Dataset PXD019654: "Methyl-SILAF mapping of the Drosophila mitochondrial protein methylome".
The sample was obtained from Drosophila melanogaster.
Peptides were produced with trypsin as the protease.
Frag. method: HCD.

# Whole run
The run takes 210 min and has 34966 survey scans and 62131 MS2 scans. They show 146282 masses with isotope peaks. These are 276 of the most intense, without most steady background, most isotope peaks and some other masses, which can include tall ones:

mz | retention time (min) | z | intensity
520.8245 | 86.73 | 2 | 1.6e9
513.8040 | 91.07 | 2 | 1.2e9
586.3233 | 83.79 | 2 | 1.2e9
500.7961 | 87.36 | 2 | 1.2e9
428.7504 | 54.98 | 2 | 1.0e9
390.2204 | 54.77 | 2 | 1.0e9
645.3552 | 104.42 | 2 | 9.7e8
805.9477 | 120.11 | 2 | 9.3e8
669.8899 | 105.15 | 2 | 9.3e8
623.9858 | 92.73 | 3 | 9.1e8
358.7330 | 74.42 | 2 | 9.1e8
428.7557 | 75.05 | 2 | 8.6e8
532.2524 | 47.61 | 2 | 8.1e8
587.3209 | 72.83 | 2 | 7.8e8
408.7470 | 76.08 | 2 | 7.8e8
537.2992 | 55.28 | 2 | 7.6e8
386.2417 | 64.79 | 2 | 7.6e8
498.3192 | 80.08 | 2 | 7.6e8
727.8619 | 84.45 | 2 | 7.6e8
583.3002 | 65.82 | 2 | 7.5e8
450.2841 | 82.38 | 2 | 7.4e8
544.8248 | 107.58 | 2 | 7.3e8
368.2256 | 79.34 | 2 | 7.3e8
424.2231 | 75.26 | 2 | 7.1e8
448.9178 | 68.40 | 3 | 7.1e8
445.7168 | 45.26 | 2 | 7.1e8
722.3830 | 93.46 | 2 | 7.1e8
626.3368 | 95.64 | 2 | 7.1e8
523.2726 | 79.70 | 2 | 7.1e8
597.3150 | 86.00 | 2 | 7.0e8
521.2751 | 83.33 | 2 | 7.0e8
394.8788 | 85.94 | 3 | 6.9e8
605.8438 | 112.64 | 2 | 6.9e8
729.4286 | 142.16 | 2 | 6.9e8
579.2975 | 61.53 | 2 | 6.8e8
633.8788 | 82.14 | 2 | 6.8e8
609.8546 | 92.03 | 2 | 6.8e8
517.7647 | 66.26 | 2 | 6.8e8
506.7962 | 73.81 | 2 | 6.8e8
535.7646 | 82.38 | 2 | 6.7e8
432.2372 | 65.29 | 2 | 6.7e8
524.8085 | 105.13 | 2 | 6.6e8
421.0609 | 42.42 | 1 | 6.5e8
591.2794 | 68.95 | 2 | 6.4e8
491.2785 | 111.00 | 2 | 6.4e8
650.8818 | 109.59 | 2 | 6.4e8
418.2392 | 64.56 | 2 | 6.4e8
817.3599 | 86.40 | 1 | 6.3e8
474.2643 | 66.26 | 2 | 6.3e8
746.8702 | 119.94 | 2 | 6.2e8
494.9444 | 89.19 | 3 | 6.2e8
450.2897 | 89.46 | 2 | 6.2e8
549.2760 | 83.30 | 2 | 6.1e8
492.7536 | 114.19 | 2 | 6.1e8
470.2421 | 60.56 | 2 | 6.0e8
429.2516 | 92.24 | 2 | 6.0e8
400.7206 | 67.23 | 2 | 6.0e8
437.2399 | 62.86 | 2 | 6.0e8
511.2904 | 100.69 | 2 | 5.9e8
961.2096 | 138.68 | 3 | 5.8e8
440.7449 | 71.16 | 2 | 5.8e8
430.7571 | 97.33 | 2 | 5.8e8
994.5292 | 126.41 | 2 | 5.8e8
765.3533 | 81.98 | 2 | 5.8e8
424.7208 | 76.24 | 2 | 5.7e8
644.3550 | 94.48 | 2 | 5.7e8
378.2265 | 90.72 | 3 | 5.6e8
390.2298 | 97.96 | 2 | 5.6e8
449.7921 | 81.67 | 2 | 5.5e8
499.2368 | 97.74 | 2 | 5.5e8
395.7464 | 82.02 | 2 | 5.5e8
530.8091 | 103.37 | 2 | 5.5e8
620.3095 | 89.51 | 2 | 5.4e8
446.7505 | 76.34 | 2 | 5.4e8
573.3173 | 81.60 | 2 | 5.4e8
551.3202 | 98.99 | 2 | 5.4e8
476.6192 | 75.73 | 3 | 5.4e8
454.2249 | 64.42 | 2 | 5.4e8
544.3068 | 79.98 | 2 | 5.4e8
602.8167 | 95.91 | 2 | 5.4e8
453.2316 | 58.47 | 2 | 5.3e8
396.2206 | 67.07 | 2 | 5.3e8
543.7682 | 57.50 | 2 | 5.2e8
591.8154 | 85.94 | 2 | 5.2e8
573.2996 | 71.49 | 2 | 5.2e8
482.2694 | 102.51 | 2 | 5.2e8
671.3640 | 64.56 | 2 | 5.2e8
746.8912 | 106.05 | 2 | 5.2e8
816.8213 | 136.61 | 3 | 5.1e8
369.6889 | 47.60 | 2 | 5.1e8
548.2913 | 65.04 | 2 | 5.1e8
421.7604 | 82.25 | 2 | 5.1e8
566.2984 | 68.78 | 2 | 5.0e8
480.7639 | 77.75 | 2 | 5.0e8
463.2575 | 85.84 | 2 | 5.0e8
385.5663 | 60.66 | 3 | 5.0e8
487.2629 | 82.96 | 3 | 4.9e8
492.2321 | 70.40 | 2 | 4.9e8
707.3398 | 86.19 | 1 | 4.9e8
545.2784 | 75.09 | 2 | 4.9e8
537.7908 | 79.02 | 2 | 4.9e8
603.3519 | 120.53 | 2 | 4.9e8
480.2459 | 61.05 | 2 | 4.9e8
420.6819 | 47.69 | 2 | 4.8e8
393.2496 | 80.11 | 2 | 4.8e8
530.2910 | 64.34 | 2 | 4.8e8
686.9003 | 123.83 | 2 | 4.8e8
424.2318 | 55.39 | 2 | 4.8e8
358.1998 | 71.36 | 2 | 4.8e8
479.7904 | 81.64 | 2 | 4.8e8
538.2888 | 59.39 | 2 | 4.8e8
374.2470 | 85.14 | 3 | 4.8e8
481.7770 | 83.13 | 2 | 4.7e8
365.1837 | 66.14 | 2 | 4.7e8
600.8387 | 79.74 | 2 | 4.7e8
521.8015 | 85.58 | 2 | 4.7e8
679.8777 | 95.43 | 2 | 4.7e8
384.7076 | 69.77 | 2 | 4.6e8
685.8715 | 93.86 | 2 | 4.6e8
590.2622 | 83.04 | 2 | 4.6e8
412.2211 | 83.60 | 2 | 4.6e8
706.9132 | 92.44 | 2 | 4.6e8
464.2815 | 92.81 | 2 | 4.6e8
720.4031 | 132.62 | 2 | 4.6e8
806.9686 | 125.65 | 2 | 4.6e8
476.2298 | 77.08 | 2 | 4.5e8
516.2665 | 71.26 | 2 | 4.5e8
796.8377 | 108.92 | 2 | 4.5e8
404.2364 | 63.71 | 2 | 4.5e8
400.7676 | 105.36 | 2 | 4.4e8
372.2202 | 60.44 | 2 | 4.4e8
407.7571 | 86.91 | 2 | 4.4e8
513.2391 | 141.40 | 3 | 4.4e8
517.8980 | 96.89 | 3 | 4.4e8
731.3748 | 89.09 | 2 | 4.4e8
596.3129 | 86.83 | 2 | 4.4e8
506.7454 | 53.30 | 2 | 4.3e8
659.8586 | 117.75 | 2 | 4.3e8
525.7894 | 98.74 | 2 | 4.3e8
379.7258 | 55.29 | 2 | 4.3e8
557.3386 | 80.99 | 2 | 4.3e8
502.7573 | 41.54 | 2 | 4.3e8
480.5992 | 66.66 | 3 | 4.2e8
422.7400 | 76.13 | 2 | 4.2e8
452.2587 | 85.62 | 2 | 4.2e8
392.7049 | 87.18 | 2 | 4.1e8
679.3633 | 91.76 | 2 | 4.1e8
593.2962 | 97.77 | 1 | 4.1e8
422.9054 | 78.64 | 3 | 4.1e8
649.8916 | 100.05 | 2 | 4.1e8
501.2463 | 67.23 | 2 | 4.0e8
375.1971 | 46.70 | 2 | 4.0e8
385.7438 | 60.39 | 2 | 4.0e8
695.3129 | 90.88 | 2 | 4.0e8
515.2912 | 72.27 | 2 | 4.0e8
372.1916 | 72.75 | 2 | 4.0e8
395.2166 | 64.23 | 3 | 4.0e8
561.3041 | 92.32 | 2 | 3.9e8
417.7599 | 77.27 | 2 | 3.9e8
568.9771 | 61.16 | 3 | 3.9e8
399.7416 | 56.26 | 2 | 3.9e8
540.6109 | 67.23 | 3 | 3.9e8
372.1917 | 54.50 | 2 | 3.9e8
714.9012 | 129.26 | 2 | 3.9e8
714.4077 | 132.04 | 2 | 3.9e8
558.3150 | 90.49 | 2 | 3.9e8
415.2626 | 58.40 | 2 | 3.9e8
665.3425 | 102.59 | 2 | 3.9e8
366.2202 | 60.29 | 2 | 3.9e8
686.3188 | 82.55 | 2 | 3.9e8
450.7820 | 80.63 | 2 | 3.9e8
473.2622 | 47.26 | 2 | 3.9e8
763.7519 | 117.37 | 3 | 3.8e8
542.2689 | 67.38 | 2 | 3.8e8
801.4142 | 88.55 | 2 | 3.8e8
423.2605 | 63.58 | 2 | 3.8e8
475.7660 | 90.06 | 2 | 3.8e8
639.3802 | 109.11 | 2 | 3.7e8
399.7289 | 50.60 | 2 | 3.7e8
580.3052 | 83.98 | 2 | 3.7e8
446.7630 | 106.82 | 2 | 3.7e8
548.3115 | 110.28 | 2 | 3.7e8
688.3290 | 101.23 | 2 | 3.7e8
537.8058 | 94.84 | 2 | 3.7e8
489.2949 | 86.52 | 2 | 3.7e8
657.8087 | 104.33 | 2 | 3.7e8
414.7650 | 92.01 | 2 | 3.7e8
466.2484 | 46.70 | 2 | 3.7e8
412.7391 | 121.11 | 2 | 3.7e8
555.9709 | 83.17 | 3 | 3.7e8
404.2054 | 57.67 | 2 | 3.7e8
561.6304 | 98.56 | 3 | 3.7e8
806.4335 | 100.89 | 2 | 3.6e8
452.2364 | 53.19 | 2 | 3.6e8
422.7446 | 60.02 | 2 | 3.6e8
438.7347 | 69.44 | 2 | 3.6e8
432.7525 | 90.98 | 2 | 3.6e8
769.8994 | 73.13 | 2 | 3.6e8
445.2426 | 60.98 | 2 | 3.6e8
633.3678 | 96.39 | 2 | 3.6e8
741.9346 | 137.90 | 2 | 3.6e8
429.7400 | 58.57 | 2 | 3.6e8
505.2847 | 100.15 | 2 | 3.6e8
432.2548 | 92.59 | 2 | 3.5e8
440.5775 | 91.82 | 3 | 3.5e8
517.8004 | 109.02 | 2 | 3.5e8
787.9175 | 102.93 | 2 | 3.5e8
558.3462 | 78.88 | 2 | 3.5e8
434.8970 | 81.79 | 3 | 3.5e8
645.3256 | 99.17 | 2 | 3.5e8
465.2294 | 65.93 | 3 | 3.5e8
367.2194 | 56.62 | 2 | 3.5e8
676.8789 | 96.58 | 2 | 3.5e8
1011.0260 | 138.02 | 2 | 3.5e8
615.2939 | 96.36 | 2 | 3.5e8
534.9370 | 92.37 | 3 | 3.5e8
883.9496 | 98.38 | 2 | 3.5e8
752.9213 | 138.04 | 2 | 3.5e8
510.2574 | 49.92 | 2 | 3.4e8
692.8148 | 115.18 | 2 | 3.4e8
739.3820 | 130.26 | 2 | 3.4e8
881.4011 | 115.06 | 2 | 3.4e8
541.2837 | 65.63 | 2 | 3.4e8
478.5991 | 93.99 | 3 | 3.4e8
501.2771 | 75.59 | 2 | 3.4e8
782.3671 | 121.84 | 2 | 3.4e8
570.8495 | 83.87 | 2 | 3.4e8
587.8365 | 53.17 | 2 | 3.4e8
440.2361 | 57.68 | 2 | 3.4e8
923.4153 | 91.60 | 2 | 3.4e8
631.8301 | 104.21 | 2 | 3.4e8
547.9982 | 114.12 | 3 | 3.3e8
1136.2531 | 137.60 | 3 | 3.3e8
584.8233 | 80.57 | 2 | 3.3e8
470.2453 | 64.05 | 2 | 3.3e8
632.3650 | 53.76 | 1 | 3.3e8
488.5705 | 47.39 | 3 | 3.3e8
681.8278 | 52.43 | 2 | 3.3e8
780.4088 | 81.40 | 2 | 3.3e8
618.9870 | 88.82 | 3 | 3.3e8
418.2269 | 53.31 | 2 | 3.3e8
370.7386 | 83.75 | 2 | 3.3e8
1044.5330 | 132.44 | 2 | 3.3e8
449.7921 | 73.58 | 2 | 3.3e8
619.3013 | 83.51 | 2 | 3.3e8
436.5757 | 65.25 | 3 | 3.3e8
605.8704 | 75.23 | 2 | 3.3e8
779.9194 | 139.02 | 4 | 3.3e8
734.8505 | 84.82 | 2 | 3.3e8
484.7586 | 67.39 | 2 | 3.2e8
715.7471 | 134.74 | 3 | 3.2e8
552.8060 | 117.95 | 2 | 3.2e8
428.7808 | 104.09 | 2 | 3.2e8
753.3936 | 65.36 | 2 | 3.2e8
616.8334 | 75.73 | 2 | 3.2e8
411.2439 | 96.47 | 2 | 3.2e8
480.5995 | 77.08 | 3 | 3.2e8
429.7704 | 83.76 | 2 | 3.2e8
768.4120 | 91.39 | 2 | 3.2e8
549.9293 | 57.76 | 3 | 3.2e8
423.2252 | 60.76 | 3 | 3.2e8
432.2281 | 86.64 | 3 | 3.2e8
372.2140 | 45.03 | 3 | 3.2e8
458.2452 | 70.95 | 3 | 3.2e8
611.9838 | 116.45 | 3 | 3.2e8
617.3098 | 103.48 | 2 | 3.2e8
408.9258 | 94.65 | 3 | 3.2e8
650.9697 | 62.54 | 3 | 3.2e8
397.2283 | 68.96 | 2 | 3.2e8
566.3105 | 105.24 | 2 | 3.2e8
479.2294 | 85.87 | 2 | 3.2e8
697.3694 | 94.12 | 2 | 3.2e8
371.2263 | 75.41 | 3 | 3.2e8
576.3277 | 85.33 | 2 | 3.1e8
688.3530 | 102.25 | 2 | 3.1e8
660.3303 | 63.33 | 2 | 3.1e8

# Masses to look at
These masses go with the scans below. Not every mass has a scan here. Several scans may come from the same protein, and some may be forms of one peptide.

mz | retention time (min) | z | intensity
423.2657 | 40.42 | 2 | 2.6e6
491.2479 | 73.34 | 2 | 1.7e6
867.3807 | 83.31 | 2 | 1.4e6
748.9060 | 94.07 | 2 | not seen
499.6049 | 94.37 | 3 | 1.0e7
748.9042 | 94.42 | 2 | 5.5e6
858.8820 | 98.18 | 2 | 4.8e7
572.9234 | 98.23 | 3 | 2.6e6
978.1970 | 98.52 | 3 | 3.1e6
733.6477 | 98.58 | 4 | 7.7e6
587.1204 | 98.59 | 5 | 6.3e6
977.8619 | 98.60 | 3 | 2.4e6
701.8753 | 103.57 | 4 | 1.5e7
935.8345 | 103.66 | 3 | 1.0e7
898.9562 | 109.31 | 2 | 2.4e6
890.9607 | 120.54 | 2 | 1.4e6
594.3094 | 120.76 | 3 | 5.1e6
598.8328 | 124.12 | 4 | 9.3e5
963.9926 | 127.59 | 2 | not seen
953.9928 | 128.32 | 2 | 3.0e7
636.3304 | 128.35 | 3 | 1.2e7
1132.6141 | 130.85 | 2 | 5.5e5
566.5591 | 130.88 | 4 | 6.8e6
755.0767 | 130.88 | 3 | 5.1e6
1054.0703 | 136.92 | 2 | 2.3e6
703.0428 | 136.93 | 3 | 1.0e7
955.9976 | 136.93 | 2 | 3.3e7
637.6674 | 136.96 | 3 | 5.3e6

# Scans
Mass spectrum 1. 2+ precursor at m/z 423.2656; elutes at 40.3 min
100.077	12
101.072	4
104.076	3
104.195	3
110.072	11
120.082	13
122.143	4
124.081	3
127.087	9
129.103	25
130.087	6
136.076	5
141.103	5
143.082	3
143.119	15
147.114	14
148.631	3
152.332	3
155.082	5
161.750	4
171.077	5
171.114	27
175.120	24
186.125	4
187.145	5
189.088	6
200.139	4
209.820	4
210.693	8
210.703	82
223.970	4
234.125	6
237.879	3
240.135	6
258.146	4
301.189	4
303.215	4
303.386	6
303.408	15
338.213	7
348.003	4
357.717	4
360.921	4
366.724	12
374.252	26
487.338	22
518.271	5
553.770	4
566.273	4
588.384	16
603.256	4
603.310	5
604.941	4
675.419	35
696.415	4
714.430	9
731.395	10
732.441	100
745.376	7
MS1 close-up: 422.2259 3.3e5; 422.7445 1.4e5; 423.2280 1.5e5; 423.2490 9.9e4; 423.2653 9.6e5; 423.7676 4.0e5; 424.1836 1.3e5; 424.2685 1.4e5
Putative peptide: IGSTIAKR - 99%
From: Phosphoenolpyruvate carboxykinase [GTP] (Pepck2, Q7JXB5)
Assigned peaks:
175.120: y1
303.215: y2
374.252: y3
487.338: y4
588.384: y5
675.419: y6
338.213: y6++
732.441: y7
366.724: y7++
171.114: b2
258.146: b3
714.430: y7-H2O
357.717: y7-H2O++
240.135: b3-H2O
143.119: a2
171.077: internal ST-H2O
189.088: internal ST
200.139: internal AK

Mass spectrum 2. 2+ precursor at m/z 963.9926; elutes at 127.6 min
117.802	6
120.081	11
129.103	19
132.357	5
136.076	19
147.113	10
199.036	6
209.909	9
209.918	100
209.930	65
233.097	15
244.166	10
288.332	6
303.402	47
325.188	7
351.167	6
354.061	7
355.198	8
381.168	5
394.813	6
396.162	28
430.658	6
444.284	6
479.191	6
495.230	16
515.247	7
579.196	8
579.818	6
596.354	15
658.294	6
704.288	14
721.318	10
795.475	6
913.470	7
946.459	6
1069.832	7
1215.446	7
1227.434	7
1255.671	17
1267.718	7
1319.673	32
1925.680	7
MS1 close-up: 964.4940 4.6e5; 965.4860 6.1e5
Putative peptide: TMYVIPFSM[Oxidation]GPVGSPLSK - 90%
From: Phosphoenolpyruvate carboxykinase [GTP] (Pepck2, Q7JXB5)
Assigned peaks:
147.113: y1
444.284: y4
1319.673: y13
913.470: y17++
233.097: b2
396.162: b3
495.230: b4
129.103: y1-H2O
1255.671: y13-CH4SO
355.198: internal GSPL
120.081: F immonium
136.076: Y immonium

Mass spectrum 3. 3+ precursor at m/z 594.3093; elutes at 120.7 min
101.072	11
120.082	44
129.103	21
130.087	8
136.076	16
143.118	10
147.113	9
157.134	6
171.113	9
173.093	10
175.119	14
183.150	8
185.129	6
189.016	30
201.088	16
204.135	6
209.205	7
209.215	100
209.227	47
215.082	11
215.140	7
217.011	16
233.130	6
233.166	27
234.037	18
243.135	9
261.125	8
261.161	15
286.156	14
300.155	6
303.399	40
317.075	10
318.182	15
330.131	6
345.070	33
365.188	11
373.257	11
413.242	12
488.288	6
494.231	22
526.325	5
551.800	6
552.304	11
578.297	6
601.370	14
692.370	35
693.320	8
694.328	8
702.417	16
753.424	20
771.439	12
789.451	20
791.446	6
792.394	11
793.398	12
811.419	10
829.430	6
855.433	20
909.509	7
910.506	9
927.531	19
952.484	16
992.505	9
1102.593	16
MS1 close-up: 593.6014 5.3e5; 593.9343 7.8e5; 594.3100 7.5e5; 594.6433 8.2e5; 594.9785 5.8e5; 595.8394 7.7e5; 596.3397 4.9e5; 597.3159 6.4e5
Putative peptide: IGIEITDSPYVVESMK - 99%
From: Phosphoenolpyruvate carboxykinase [GTP] (Pepck2, Q7JXB5)
Assigned peaks:
147.113: y1
365.188: y3
494.231: y4
692.370: y6
855.433: y7
952.484: y8
171.113: b2
413.242: b4
526.325: b5
829.430: b8
129.103: y1-H2O
130.087: y1-NH3
261.125: y2-NH3
811.419: b8-H2O
143.118: a2
300.155: internal GIE
136.076: Y immonium

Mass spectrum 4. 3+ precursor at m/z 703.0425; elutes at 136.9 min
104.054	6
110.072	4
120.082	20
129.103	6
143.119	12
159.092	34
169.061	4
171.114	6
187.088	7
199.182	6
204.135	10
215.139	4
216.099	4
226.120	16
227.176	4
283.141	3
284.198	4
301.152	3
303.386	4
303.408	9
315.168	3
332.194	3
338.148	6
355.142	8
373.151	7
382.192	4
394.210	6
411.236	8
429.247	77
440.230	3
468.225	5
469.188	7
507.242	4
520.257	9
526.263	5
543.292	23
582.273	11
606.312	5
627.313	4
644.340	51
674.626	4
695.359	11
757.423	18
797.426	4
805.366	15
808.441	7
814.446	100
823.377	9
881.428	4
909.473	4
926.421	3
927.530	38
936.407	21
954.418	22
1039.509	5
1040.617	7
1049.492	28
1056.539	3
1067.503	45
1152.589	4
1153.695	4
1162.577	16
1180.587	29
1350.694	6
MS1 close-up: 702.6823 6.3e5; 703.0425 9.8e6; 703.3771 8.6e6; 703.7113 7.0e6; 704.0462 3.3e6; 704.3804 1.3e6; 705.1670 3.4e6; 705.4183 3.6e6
Putative peptide: EGWLAEHMLILGITNPQGK - 99%
From: Phosphoenolpyruvate carboxykinase [GTP] (Pepck2, Q7JXB5)
Assigned peaks:
204.135: y2
332.194: y3
429.247: y4
543.292: y5
644.340: y6
757.423: y7
814.446: y8
927.530: y9
1040.617: y10
1153.695: y11
373.151: b3
823.377: b7
954.418: b8
1067.503: b9
1180.587: b10
1350.694: b12
129.103: y1-H2O
315.168: y3-NH3
411.236: y4-H2O
526.263: y5-NH3
627.313: y6-NH3
797.426: y8-NH3
169.061: b2-H2O
355.142: b3-H2O
468.225: b4-H2O
805.366: b7-H2O
936.407: b8-H2O
1049.492: b9-H2O
1162.577: b10-H2O
926.421: a8
1039.509: a9
1152.589: a10
143.119: internal LG-CO
171.114: internal LG
199.182: internal LI-CO
215.139: internal IT
216.099: internal TN
226.120: internal PQ
227.176: internal LI
283.141: internal PQG
284.198: internal ILG
338.148: internal AEH
382.192: internal HML
469.188: internal AEHM
104.054: M immonium
110.072: H immonium
159.092: W immonium

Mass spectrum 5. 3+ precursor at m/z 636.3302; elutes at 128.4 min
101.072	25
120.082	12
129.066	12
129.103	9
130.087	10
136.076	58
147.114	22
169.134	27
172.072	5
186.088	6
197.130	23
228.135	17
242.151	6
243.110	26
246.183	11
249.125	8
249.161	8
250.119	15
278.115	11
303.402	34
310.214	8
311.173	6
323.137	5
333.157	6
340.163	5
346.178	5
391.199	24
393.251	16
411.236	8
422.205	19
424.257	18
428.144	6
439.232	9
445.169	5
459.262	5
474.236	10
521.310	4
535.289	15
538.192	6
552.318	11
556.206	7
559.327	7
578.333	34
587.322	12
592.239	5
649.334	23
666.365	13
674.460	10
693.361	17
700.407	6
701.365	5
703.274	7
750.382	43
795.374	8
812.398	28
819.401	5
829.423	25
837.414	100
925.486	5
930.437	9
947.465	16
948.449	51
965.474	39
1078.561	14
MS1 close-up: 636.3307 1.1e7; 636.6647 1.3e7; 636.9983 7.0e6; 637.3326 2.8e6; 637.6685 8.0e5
Putative peptide: AGNPVLNYLQSGDGQFVK - 99%
From: Phosphoenolpyruvate carboxykinase [GTP] (Pepck2, Q7JXB5)
Assigned peaks:
147.114: y1
246.183: y2
393.251: y3
197.130: y3++
521.310: y4
578.333: y5
693.361: y6
750.382: y7
837.414: y8
965.474: y9
1078.561: y10
129.066: b2
243.110: b3
340.163: b4
439.232: b5
552.318: b6
666.365: b7
829.423: b8
129.103: y1-H2O
130.087: y1-NH3
819.401: y8-H2O
947.465: y9-H2O
948.449: y9-NH3
474.236: y9-H2O++
323.137: b4-NH3
422.205: b5-NH3
535.289: b6-NH3
649.334: b7-NH3
812.398: b8-NH3
925.486: b9-NH3
101.072: a2
411.236: a5
172.072: internal GN
186.088: internal GQ
228.135: internal LN
242.151: internal LQ
250.119: internal NY-CO
278.115: internal NY
310.214: internal PVL
311.173: internal NPV
333.157: internal GQF
391.199: internal LNY
424.257: internal NPVL
587.322: internal PVLNY
700.407: internal PVLNYL
120.082: F immonium
136.076: Y immonium

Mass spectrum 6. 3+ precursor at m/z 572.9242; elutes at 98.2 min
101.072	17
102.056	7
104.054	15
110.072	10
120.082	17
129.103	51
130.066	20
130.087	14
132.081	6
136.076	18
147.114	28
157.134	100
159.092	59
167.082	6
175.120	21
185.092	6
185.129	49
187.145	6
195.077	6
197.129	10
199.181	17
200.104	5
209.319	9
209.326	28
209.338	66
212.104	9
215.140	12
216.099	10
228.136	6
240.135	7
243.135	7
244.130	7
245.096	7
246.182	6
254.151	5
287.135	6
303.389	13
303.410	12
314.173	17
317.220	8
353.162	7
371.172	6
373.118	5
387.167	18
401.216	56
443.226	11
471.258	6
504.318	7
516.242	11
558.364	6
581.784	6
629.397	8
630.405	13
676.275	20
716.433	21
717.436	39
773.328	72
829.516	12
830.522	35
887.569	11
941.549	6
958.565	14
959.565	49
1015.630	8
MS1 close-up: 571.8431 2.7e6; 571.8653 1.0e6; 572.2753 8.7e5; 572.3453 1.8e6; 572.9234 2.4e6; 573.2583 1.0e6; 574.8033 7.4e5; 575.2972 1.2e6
Putative peptide: SGVQAMPSWPC[Carbamidomethyl]DPER - 99%
From: Phosphoenolpyruvate carboxykinase [GTP] (Pepck2, Q7JXB5)
Assigned peaks:
175.120: y1
401.216: y3
516.242: y4
676.275: y5
773.328: y6
387.167: y6++
244.130: b3
443.226: b5
287.135: y2-NH3
353.162: internal PSW-H2O
371.172: internal PSW
373.118: internal PC[Carbamidomethyl]D
101.072: Q immonium
102.056: E immonium
104.054: M immonium
159.092: W immonium
Further peaks fit a co-eluting peptide: AIELSAQLAVK, 2+, precursor 571.84. Ions: y1 147.114, b2 185.129, y2 246.182, b3 314.173, y3 317.220, y5 558.364, y6 629.397, y7 716.433, y8 829.516, y9 958.565

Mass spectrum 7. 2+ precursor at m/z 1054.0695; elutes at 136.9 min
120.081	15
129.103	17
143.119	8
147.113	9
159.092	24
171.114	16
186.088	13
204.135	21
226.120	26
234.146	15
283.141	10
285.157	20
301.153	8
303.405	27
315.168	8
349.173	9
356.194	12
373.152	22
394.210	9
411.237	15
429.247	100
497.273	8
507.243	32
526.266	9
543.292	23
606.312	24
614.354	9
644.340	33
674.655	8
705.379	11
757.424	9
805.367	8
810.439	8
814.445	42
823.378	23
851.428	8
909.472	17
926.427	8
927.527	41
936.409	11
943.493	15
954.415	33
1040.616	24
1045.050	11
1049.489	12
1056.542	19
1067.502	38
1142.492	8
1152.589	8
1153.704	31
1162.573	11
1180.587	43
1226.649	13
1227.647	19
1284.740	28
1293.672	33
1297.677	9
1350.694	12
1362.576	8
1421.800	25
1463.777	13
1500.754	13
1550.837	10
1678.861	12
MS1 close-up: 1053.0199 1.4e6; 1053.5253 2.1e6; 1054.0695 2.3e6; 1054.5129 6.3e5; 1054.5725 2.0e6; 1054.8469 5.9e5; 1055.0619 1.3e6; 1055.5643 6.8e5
Same neutral mass as scan 4, in a different charge state and at about the same time. Shared peaks include scan 4's y4, y5, y6, y7, y8, y9, y10 and y11.
Putative peptide: EGWLAEHMLILGITNPQGK - 90%
From: Phosphoenolpyruvate carboxykinase [GTP] (Pepck2, Q7JXB5)
Assigned peaks:
147.113: y1
204.135: y2
429.247: y4
543.292: y5
644.340: y6
757.424: y7
814.445: y8
927.527: y9
1040.616: y10
1153.704: y11
1284.740: y12
1421.800: y13
1550.837: y14
373.152: b3
823.378: b7
954.415: b8
1067.502: b9
1180.587: b10
1293.672: b11
1350.694: b12
1463.777: b13
1678.861: b15
129.103: y1-H2O
315.168: y3-NH3
411.237: y4-H2O
526.266: y5-NH3
805.367: b7-H2O
936.409: b8-H2O
1049.489: b9-H2O
1162.573: b10-H2O
943.493: b17-H2O++
926.427: a8
1152.589: a10
1045.050: precursor-H2O++
143.119: internal LG-CO
171.114: internal LG
186.088: internal QG
226.120: internal PQ
283.141: internal PQG
159.092: W immonium

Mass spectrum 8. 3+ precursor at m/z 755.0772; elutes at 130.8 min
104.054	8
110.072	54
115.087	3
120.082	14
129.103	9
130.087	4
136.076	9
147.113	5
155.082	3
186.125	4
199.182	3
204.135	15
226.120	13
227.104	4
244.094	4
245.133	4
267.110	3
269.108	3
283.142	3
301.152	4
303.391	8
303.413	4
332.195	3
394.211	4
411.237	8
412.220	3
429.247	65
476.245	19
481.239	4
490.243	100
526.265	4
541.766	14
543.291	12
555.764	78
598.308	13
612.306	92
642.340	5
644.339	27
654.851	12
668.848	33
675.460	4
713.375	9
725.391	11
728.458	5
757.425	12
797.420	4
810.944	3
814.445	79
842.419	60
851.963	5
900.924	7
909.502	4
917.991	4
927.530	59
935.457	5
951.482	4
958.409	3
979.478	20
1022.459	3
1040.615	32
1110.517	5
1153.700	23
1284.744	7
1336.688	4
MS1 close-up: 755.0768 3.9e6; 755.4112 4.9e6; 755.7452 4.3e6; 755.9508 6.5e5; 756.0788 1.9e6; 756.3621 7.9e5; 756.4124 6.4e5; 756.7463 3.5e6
Against scan 7, the neutral mass is about 156.09 Da heavier. Shared peaks include that scan's y5, y6, y7, y8, y9, y10, y11 and y12. Moved by the same mass: scan 7's b7 to 979.478 (b8 here), b8 to 1110.517 (b9 here), b10 to 1336.688 (b11 here).
Putative peptide: REGWLAEHMLILGITNPQGK - 99%
From: Phosphoenolpyruvate carboxykinase [GTP] (Pepck2, Q7JXB5)
Assigned peaks:
147.113: y1
204.135: y2
332.195: y3
429.247: y4
543.291: y5
644.339: y6
757.425: y7
814.445: y8
927.530: y9
1040.615: y10
1153.700: y11
1284.744: y12
642.340: b5
713.375: b6
842.419: b7
979.478: b8
490.243: b8++
1110.517: b9
555.764: b9++
612.306: b10++
1336.688: b11
668.848: b11++
725.391: b12++
917.991: b16++
129.103: y1-H2O
130.087: y1-NH3
186.125: y2-H2O
411.237: y4-H2O
412.220: y4-NH3
526.265: y5-NH3
797.420: y8-NH3
481.239: b8-H2O++
851.963: b15-H2O++
951.482: a8
226.120: internal PQ
245.133: internal ML
267.110: internal EH
269.108: internal HM
283.142: internal PQG
104.054: M immonium
110.072: H immonium

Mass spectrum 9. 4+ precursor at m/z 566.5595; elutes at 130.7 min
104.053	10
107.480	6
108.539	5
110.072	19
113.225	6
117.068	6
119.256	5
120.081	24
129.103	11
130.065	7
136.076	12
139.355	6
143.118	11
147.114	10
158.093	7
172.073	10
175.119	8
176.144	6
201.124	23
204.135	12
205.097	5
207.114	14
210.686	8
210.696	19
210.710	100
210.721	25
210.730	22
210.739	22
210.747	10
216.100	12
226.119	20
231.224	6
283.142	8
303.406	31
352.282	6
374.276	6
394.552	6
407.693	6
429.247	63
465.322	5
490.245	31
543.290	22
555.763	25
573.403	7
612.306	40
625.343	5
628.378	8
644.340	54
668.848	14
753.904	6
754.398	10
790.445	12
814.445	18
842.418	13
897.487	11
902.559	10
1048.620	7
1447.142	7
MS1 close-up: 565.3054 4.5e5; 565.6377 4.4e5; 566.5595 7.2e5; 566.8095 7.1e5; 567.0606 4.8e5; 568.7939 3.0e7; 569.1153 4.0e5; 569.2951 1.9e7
Same neutral mass as scan 8, at another charge and at about the same time. Shared peaks include scan 8's b10++, b11++, y1, y2, y4, y5, y6 and y8.
Putative peptide: REGWLAEHMLILGITNPQGK - 99%
From: Phosphoenolpyruvate carboxykinase [GTP] (Pepck2, Q7JXB5)
Assigned peaks:
147.114: y1
204.135: y2
429.247: y4
543.290: y5
644.340: y6
814.445: y8
842.418: b7
490.245: b8++
555.763: b9++
612.306: b10++
668.848: b11++
753.904: b13++
129.103: y1-H2O
283.142: internal PQG
104.053: M immonium
110.072: H immonium

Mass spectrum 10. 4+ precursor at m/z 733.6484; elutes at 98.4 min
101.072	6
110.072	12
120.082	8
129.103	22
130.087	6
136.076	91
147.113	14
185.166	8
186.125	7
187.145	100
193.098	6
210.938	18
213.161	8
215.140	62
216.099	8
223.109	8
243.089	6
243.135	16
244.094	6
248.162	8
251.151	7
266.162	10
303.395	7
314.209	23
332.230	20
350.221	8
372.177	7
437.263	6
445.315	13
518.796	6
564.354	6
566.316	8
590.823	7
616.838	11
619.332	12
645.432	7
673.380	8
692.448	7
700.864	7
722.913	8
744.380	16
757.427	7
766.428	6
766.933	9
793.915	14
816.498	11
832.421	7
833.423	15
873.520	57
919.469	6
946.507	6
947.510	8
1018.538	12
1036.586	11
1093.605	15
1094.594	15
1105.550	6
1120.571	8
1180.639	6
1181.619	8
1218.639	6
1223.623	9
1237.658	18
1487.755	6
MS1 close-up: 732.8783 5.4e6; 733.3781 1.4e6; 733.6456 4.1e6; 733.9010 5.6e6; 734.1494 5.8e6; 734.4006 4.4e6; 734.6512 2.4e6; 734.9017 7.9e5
Putative peptide: TIVLHKPAENEIVSYGSGYGGNSLLGKK - 99%
From: Phosphoenolpyruvate carboxykinase [GTP] (Pepck2, Q7JXB5)
Assigned peaks:
147.113: y1
332.230: y3
445.315: y4
645.432: y6
816.498: y8
873.520: y9
437.263: y9++
1036.586: y10
518.796: y10++
1093.605: y11
1180.639: y12
590.823: y12++
1237.658: y13
619.332: y13++
700.864: y14++
1487.755: y15
744.380: y15++
793.915: y16++
1120.571: y22++
215.140: b2
314.209: b3
564.354: b5
692.448: b6
616.838: b11++
673.380: b12++
722.913: b13++
766.428: b14++
129.103: y1-H2O
130.087: y1-NH3
757.427: b14-H2O++
187.145: a2
185.166: internal IV-CO
186.125: internal GK
213.161: internal IV
216.099: internal EN-CO
243.135: internal EI
244.094: internal EN
251.151: internal LH
266.162: internal HK
350.221: internal VLH
110.072: H immonium
136.076: Y immonium
766.933: b14++ 13C

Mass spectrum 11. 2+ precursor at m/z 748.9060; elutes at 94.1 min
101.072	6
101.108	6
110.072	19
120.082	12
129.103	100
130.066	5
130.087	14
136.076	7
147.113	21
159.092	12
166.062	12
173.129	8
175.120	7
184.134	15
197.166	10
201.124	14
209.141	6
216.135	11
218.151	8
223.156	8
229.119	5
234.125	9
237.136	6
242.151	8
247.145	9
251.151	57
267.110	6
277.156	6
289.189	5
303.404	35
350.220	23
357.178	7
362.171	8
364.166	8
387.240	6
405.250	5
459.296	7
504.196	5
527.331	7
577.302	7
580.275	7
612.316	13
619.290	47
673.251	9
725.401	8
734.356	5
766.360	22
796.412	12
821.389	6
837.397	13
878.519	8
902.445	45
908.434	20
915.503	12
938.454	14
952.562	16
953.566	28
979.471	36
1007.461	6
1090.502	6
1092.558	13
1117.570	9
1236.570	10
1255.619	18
Putative peptide: KIYIAAAFPSAC[Carbamidomethyl]GK - 99%
From: Phosphoenolpyruvate carboxykinase [GTP] (Pepck2, Q7JXB5)
Assigned peaks:
147.113: y1
364.166: y3
619.290: y6
766.360: y7
837.397: y8
908.434: y9
979.471: y10
1092.558: y11
1255.619: y12
405.250: b3
878.519: b8
129.103: y1-H2O
130.087: y1-NH3
387.240: b3-H2O
101.108: a1
120.082: F immonium
136.076: Y immonium

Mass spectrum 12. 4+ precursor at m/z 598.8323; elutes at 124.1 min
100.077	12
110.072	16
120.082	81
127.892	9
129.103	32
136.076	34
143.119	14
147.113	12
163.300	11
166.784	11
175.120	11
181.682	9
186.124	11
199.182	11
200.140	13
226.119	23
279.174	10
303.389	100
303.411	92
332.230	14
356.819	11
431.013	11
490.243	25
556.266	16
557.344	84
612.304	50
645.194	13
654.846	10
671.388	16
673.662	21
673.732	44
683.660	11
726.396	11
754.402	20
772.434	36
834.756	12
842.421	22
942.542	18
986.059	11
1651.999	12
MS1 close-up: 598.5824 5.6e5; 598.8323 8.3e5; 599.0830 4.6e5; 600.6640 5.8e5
Putative peptide: REGWLAEHMLILGITNPQGKK isolated at M+1 - 90%
From: Phosphoenolpyruvate carboxykinase [GTP] (Pepck2, Q7JXB5)
Assigned peaks:
147.113: y1
332.230: y3
557.344: y5
279.174: y5++
671.388: y6
772.434: y7
942.542: y9
842.421: b7
490.243: b8++
612.304: b10++
129.103: y1-H2O
110.072: H immonium

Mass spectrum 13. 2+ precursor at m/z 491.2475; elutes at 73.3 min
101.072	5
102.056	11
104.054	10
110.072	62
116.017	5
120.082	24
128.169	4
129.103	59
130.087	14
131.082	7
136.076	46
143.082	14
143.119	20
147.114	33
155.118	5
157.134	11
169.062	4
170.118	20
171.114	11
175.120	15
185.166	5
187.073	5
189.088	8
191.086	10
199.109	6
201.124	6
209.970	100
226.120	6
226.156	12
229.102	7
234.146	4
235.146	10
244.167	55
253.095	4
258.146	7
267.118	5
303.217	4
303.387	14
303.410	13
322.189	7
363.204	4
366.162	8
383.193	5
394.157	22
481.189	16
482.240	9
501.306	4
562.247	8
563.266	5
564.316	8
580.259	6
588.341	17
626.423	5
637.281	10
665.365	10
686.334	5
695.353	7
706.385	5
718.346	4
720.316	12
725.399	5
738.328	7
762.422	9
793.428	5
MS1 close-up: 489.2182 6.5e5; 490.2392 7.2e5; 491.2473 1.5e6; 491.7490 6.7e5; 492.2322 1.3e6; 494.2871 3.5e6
Putative peptide: C[Pyro-carbamidomethyl]LHSVGTPK - 75%
From: Phosphoenolpyruvate carboxykinase [GTP] (Pepck2, Q7JXB5), if the peptide is right
Assigned peaks:
147.114: y1
244.167: y2
501.306: y5
588.341: y6
725.399: y7
363.204: y7++
394.157: b3
481.189: b4
580.259: b5
637.281: b6
738.328: b7
129.103: y1-H2O
130.087: y1-NH3
226.156: y2-H2O
562.247: b5-H2O
720.316: b7-H2O
116.017: a1
229.102: a2
366.162: a3
482.240: precursor-H2O++
258.146: internal VGT
110.072: H immonium

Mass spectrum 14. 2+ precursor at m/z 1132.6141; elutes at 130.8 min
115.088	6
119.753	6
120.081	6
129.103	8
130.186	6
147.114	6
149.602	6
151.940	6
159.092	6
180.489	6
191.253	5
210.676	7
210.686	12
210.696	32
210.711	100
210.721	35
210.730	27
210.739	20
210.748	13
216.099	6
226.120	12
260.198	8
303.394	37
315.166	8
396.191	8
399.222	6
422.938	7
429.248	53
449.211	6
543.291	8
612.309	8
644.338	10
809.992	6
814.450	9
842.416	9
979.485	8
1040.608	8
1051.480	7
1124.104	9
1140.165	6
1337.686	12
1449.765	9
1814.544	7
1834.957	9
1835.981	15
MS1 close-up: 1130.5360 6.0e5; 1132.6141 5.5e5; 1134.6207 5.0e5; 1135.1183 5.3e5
Putative peptide: REGWLAEHMLILGITNPQGK isolated at M+1 - 90%
From: Phosphoenolpyruvate carboxykinase [GTP] (Pepck2, Q7JXB5)
Assigned peaks:
147.114: y1
429.248: y4
543.291: y5
644.338: y6
814.450: y8
1040.608: y10
842.416: b7
979.485: b8
612.309: b10++
1449.765: b12
1834.957: b16
129.103: y1-H2O
315.166: y3-NH3
159.092: W immonium

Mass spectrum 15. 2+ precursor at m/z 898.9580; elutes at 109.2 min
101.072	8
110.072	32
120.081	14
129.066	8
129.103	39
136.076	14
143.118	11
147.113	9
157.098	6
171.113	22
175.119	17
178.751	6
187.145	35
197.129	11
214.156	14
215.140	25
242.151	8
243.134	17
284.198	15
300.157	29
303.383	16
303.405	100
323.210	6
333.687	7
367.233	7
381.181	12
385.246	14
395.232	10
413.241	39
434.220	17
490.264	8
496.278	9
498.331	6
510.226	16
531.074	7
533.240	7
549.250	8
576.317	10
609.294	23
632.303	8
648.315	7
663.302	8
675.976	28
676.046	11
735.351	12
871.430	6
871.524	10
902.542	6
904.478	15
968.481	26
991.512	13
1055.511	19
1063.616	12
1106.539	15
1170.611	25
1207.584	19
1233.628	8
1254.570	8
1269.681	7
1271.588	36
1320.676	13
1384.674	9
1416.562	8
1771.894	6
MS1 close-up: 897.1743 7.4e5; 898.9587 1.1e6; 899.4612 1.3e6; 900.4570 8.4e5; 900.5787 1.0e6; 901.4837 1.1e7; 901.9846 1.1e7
Compared with scan 3, this peptide measures about 16.00 Da heavier. Shared peaks include that scan's b2, b4 and y1. Moved by the same mass: scan 3's y3 to 381.181, y4 to 510.226, y7 to 871.430, y8 to 968.481.
Putative peptide: IGIEITDSPYVVESM[Oxidation]K - 99%
From: Phosphoenolpyruvate carboxykinase [GTP] (Pepck2, Q7JXB5)
Assigned peaks:
147.113: y1
381.181: y3
510.226: y4
609.294: y5
871.430: y7
968.481: y8
1055.511: y9
1271.588: y11
1384.674: y12
171.113: b2
284.198: b3
413.241: b4
129.103: y1-H2O
904.478: y8-CH4SO
991.512: y9-CH4SO
1106.539: y10-CH4SO
1207.584: y11-CH4SO
1254.570: y11-NH3
1320.676: y12-CH4SO
395.232: b4-H2O
1170.611: b11-H2O
1269.681: b12-H2O
143.118: a2
385.246: a4
300.157: internal GIE
136.076: Y immonium

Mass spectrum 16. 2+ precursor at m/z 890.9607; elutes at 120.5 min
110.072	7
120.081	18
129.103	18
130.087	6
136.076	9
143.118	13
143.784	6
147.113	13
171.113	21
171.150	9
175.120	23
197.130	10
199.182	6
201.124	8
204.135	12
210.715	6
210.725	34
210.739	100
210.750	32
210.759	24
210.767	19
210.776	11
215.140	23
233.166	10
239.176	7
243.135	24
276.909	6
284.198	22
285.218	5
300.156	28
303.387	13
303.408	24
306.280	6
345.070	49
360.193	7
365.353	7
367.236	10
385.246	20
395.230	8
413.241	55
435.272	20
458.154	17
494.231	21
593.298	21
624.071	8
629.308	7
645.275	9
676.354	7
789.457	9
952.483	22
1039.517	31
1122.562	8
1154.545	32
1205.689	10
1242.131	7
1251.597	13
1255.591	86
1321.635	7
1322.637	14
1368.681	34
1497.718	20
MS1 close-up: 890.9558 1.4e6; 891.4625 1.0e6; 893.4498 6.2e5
The same neutral mass as scan 3, at another charge and at about the same time. Shared peaks include that scan's b2, b4, y1, y4 and y8.
Putative peptide: IGIEITDSPYVVESMK - 99%
From: Phosphoenolpyruvate carboxykinase [GTP] (Pepck2, Q7JXB5)
Assigned peaks:
147.113: y1
494.231: y4
593.298: y5
952.483: y8
1039.517: y9
1154.545: y10
1255.591: y11
1368.681: y12
1497.718: y13
171.113: b2
284.198: b3
413.241: b4
129.103: y1-H2O
130.087: y1-NH3
395.230: b4-H2O
143.118: a2
385.246: a4
300.156: internal GIE
360.193: internal PYV
136.076: Y immonium

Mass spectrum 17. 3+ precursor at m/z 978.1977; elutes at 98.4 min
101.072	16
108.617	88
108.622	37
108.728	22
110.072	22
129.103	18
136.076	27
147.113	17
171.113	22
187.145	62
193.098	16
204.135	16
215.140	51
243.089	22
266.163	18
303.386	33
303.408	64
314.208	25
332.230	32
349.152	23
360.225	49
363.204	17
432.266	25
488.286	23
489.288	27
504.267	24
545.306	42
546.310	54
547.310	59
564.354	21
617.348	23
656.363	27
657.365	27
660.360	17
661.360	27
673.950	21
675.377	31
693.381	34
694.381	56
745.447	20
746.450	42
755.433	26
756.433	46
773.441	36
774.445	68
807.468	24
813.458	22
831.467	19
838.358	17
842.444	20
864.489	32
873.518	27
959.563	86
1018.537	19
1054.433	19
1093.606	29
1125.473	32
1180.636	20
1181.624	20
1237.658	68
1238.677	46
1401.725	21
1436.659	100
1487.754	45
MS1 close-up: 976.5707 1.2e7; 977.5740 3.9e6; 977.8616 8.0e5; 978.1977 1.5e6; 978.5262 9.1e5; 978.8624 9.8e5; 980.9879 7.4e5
Putative peptide: TIVLHKPAENEIVSYGSGYGGNSLLGKK isolated at M+1 - 85%
From: Phosphoenolpyruvate carboxykinase [GTP] (Pepck2, Q7JXB5)
Assigned peaks:
147.113: y1
332.230: y3
873.518: y9
1093.606: y11
547.310: y11++
1180.636: y12
1237.658: y13
1487.754: y15
215.140: b2
314.208: b3
564.354: b5
129.103: y1-H2O
187.145: a2
110.072: H immonium
136.076: Y immonium

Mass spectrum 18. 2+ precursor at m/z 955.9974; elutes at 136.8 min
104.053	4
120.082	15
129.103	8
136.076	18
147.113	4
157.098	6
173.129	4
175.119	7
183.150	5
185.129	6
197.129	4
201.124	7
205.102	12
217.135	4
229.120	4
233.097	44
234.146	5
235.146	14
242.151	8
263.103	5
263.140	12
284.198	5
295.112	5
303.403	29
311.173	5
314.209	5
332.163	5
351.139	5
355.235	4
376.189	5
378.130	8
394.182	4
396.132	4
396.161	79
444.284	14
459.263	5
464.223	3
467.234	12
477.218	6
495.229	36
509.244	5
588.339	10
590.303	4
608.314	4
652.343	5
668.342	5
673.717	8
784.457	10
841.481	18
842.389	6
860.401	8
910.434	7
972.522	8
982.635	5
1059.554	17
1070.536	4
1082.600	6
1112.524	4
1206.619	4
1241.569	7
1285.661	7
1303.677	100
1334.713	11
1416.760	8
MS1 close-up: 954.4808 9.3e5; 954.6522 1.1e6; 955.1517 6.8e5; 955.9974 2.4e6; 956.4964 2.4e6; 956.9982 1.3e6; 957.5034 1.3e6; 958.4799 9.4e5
Against scan 2, this peptide measures about 15.99 Da lighter. Shared peaks include scan 2's b2, b3, b4, y1 and y4. Moved by the same mass: scan 2's y13 to 1303.677.
Putative peptide: TMYVIPFSMGPVGSPLSK - 99%
From: Phosphoenolpyruvate carboxykinase [GTP] (Pepck2, Q7JXB5)
Assigned peaks:
147.113: y1
234.146: y2
444.284: y4
588.339: y6
784.457: y8
841.481: y9
972.522: y10
1059.554: y11
1206.619: y12
1303.677: y13
652.343: y13++
1416.760: y14
233.097: b2
396.161: b3
495.229: b4
608.314: b5
129.103: y1-H2O
1285.661: y13-H2O
477.218: b4-H2O
590.303: b5-H2O
205.102: a2
467.234: a4
157.098: internal VG
173.129: internal LS-CO
197.129: internal PV
201.124: internal LS
235.146: internal YV-CO
263.140: internal YV
295.112: internal MY
311.173: internal GPVG
332.163: internal PFS
394.182: internal MYV
104.053: M immonium
120.082: F immonium
136.076: Y immonium

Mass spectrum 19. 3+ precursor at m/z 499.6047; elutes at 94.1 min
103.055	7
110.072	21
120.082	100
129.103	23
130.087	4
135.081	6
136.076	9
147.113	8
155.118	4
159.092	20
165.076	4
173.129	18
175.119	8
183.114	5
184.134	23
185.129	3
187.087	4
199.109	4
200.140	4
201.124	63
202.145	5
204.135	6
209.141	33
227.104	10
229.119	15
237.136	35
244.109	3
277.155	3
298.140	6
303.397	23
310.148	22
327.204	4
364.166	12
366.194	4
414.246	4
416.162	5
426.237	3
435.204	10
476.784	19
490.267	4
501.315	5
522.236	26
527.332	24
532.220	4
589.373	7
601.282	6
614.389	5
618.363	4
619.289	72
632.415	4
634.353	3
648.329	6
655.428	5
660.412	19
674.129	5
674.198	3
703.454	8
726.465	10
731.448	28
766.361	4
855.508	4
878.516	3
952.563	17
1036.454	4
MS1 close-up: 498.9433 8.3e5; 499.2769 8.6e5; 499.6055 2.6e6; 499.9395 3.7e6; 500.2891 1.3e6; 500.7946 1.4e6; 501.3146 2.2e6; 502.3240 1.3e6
The same neutral mass as scan 11, in a different charge state and at about the same time. Recurring here: scan 11's b8, y1, y3, y6 and y7.
Putative peptide: KIYIAAAFPSAC[Carbamidomethyl]GK - 99%
From: Phosphoenolpyruvate carboxykinase [GTP] (Pepck2, Q7JXB5)
Assigned peaks:
147.113: y1
204.135: y2
364.166: y3
435.204: y4
522.236: y5
619.289: y6
310.148: y6++
766.361: y7
589.373: b5
660.412: b6
731.448: b7
878.516: b8
129.103: y1-H2O
130.087: y1-NH3
601.282: y6-H2O
632.415: a6
703.454: a7
185.129: internal IA
277.155: internal IY
327.204: internal IAAA
416.162: internal PSAC[Carbamidomethyl]
120.082: F immonium
136.076: Y immonium

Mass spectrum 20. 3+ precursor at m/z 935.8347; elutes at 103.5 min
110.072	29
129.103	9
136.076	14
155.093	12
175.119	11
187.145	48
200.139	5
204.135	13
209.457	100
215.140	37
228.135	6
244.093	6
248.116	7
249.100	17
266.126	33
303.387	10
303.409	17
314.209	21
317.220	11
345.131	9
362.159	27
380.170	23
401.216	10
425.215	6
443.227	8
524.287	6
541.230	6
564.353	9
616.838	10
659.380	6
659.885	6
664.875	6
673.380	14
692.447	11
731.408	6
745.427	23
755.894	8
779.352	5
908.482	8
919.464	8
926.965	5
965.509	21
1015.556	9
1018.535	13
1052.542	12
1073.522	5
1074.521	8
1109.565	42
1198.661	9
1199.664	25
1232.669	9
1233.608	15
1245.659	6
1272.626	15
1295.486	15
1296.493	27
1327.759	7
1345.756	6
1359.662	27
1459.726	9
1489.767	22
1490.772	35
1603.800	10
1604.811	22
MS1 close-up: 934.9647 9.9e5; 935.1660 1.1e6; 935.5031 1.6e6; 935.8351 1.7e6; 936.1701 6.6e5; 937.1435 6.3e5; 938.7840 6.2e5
Putative peptide: TIVLHKPAENEIVSYGSGYGGNSLLGK isolated at M+2 - 99%
From: Phosphoenolpyruvate carboxykinase [GTP] (Pepck2, Q7JXB5)
Assigned peaks:
204.135: y2
317.220: y3
745.427: y8
908.482: y9
965.509: y10
1052.542: y11
1109.565: y12
1272.626: y13
1359.662: y14
215.140: b2
314.209: b3
564.353: b5
692.447: b6
1232.669: b11
616.838: b11++
1345.756: b12
673.380: b12++
129.103: y1-H2O
187.145: a2
541.230: internal PAENE
110.072: H immonium
136.076: Y immonium

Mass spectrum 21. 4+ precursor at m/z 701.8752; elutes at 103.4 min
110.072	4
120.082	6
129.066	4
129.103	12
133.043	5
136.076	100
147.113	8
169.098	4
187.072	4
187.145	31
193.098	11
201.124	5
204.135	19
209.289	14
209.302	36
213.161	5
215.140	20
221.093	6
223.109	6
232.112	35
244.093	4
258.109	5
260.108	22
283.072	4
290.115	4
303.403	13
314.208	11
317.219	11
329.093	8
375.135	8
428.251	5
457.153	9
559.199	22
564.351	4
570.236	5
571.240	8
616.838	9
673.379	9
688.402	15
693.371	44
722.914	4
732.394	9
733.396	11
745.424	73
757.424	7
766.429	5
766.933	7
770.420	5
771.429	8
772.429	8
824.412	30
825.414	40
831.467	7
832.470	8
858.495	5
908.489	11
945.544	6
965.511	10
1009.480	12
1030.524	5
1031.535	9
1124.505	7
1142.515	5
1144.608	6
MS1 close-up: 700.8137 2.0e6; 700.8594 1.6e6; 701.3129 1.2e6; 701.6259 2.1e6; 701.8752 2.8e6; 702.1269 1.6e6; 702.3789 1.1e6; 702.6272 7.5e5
Putative peptide: TIVLHKPAENEIVSYGSGYGGNSLLGK isolated at M+1 - 99%
From: Phosphoenolpyruvate carboxykinase [GTP] (Pepck2, Q7JXB5)
Assigned peaks:
147.113: y1
204.135: y2
317.219: y3
688.402: y7
745.424: y8
908.489: y9
965.511: y10
215.140: b2
314.208: b3
564.351: b5
616.838: b11++
673.379: b12++
722.914: b13++
766.429: b14++
129.103: y1-H2O
757.424: b14-H2O++
187.145: a2
169.098: internal PA
193.098: internal YG-CO
201.124: internal SL
213.161: internal IV
221.093: internal YG
244.093: internal EN
428.251: internal NSLL
110.072: H immonium
136.076: Y immonium
766.933: b14++ 13C

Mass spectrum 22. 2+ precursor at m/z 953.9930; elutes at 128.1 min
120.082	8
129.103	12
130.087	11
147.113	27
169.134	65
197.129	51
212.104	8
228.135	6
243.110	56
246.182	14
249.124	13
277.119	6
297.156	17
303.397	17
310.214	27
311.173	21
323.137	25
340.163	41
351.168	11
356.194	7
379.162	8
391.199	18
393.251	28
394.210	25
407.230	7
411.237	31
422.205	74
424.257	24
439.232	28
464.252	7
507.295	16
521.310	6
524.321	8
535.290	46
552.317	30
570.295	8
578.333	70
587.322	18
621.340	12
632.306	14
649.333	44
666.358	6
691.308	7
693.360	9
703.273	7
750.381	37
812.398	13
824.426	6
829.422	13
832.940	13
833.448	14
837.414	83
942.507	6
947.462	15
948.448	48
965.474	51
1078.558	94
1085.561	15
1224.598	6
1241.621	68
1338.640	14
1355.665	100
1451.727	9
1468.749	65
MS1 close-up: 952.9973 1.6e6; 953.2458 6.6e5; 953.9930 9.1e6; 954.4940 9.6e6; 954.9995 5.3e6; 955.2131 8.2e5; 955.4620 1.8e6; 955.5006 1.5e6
Same neutral mass as scan 5, at another charge and at about the same time. Shared peaks include scan 5's y3, y4, y5, y6, y7, y8, y9 and y10.
Putative peptide: AGNPVLNYLQSGDGQFVK - 99%
From: Phosphoenolpyruvate carboxykinase [GTP] (Pepck2, Q7JXB5)
Assigned peaks:
147.113: y1
246.182: y2
393.251: y3
521.310: y4
578.333: y5
693.360: y6
750.381: y7
837.414: y8
965.474: y9
1078.558: y10
1241.621: y11
1355.665: y12
1468.749: y13
832.940: y15++
243.110: b3
340.163: b4
439.232: b5
552.317: b6
666.358: b7
829.422: b8
942.507: b9
129.103: y1-H2O
130.087: y1-NH3
947.462: y9-H2O
948.448: y9-NH3
1224.598: y11-NH3
1338.640: y12-NH3
1451.727: y13-NH3
824.426: y15-NH3++
323.137: b4-NH3
422.205: b5-NH3
535.290: b6-NH3
649.333: b7-NH3
812.398: b8-NH3
411.237: a5
524.321: a6
169.134: internal PV-CO
197.129: internal PV
212.104: internal NP
228.135: internal LN
310.214: internal PVL
311.173: internal NPV
391.199: internal LNY
424.257: internal NPVL
587.322: internal PVLNY
120.082: F immonium
833.448: y15++ 13C

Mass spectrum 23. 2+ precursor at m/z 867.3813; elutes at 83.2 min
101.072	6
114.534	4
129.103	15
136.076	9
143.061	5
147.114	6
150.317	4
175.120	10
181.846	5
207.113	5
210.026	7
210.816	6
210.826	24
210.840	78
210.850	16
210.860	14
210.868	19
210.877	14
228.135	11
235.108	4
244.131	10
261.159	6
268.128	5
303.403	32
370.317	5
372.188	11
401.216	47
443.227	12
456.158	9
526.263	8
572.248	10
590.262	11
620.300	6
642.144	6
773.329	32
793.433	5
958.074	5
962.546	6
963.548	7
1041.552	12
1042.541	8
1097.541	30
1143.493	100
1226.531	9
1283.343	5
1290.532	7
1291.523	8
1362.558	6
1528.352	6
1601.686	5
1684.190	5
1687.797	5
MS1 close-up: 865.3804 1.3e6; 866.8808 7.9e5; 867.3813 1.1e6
Putative peptide: SGVQAM[Oxidation]PSWPC[Carbamidomethyl]DPER isolated at M+1 - 99%
From: Phosphoenolpyruvate carboxykinase [GTP] (Pepck2, Q7JXB5)
Assigned peaks:
175.120: y1
401.216: y3
773.329: y6
1143.493: y9
572.248: y9++
1290.532: y10
244.131: b3
372.188: b4
443.227: b5
590.262: b6
1226.531: y10-CH4SO
526.263: b6-CH4SO
101.072: Q immonium

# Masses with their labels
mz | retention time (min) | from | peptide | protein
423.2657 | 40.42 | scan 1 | IGSTIAKR | Pepck2
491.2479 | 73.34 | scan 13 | C[Pyro-carbamidomethyl]LHSVGTPK (uncertain) | Pepck2, if the peptide is right
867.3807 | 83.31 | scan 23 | SGVQAM[Oxidation]PSWPC[Carbamidomethyl]DPER isolated at M+1 | Pepck2
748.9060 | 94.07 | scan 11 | KIYIAAAFPSAC[Carbamidomethyl]GK | Pepck2
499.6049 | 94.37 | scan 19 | KIYIAAAFPSAC[Carbamidomethyl]GK | Pepck2
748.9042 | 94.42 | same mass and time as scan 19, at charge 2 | KIYIAAAFPSAC[Carbamidomethyl]GK | Pepck2
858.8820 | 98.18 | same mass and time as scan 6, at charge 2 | SGVQAMPSWPC[Carbamidomethyl]DPER | Pepck2
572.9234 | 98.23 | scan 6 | SGVQAMPSWPC[Carbamidomethyl]DPER | Pepck2
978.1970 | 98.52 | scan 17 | TIVLHKPAENEIVSYGSGYGGNSLLGKK isolated at M+1 | Pepck2
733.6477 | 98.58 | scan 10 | TIVLHKPAENEIVSYGSGYGGNSLLGKK | Pepck2
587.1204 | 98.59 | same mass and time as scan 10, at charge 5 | TIVLHKPAENEIVSYGSGYGGNSLLGKK | Pepck2
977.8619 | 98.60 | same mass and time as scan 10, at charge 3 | TIVLHKPAENEIVSYGSGYGGNSLLGKK | Pepck2
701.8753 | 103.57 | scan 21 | TIVLHKPAENEIVSYGSGYGGNSLLGK isolated at M+1 | Pepck2
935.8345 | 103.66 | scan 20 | TIVLHKPAENEIVSYGSGYGGNSLLGK isolated at M+2 | Pepck2
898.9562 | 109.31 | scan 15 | IGIEITDSPYVVESM[Oxidation]K | Pepck2
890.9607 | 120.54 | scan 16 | IGIEITDSPYVVESMK | Pepck2
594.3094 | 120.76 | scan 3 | IGIEITDSPYVVESMK | Pepck2
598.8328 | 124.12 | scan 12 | REGWLAEHMLILGITNPQGKK isolated at M+1 | Pepck2
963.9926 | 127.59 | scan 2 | TMYVIPFSM[Oxidation]GPVGSPLSK | Pepck2
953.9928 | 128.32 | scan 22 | AGNPVLNYLQSGDGQFVK | Pepck2
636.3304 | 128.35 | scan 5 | AGNPVLNYLQSGDGQFVK | Pepck2
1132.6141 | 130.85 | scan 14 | REGWLAEHMLILGITNPQGK isolated at M+1 | Pepck2
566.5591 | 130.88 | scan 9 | REGWLAEHMLILGITNPQGK | Pepck2
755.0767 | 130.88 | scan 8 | REGWLAEHMLILGITNPQGK | Pepck2
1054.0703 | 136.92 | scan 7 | EGWLAEHMLILGITNPQGK | Pepck2
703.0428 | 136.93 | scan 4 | EGWLAEHMLILGITNPQGK | Pepck2
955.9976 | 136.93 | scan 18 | TMYVIPFSMGPVGSPLSK | Pepck2
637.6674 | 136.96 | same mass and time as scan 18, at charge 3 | TMYVIPFSMGPVGSPLSK | Pepck2

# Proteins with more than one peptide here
- Scans 1, 2, 3, 4, 5, 6, 7, 8, 9, 10, 11, 12, 14, 15, 16, 17, 18, 19, 20, 21, 22 and 23: 11 peptides of Phosphoenolpyruvate carboxykinase [GTP] (Pepck2, Q7JXB5). These scans cover residues 155-188, 193-210, 220-262 and 268-308 of its 638 residues. Scan 13 may belong here too.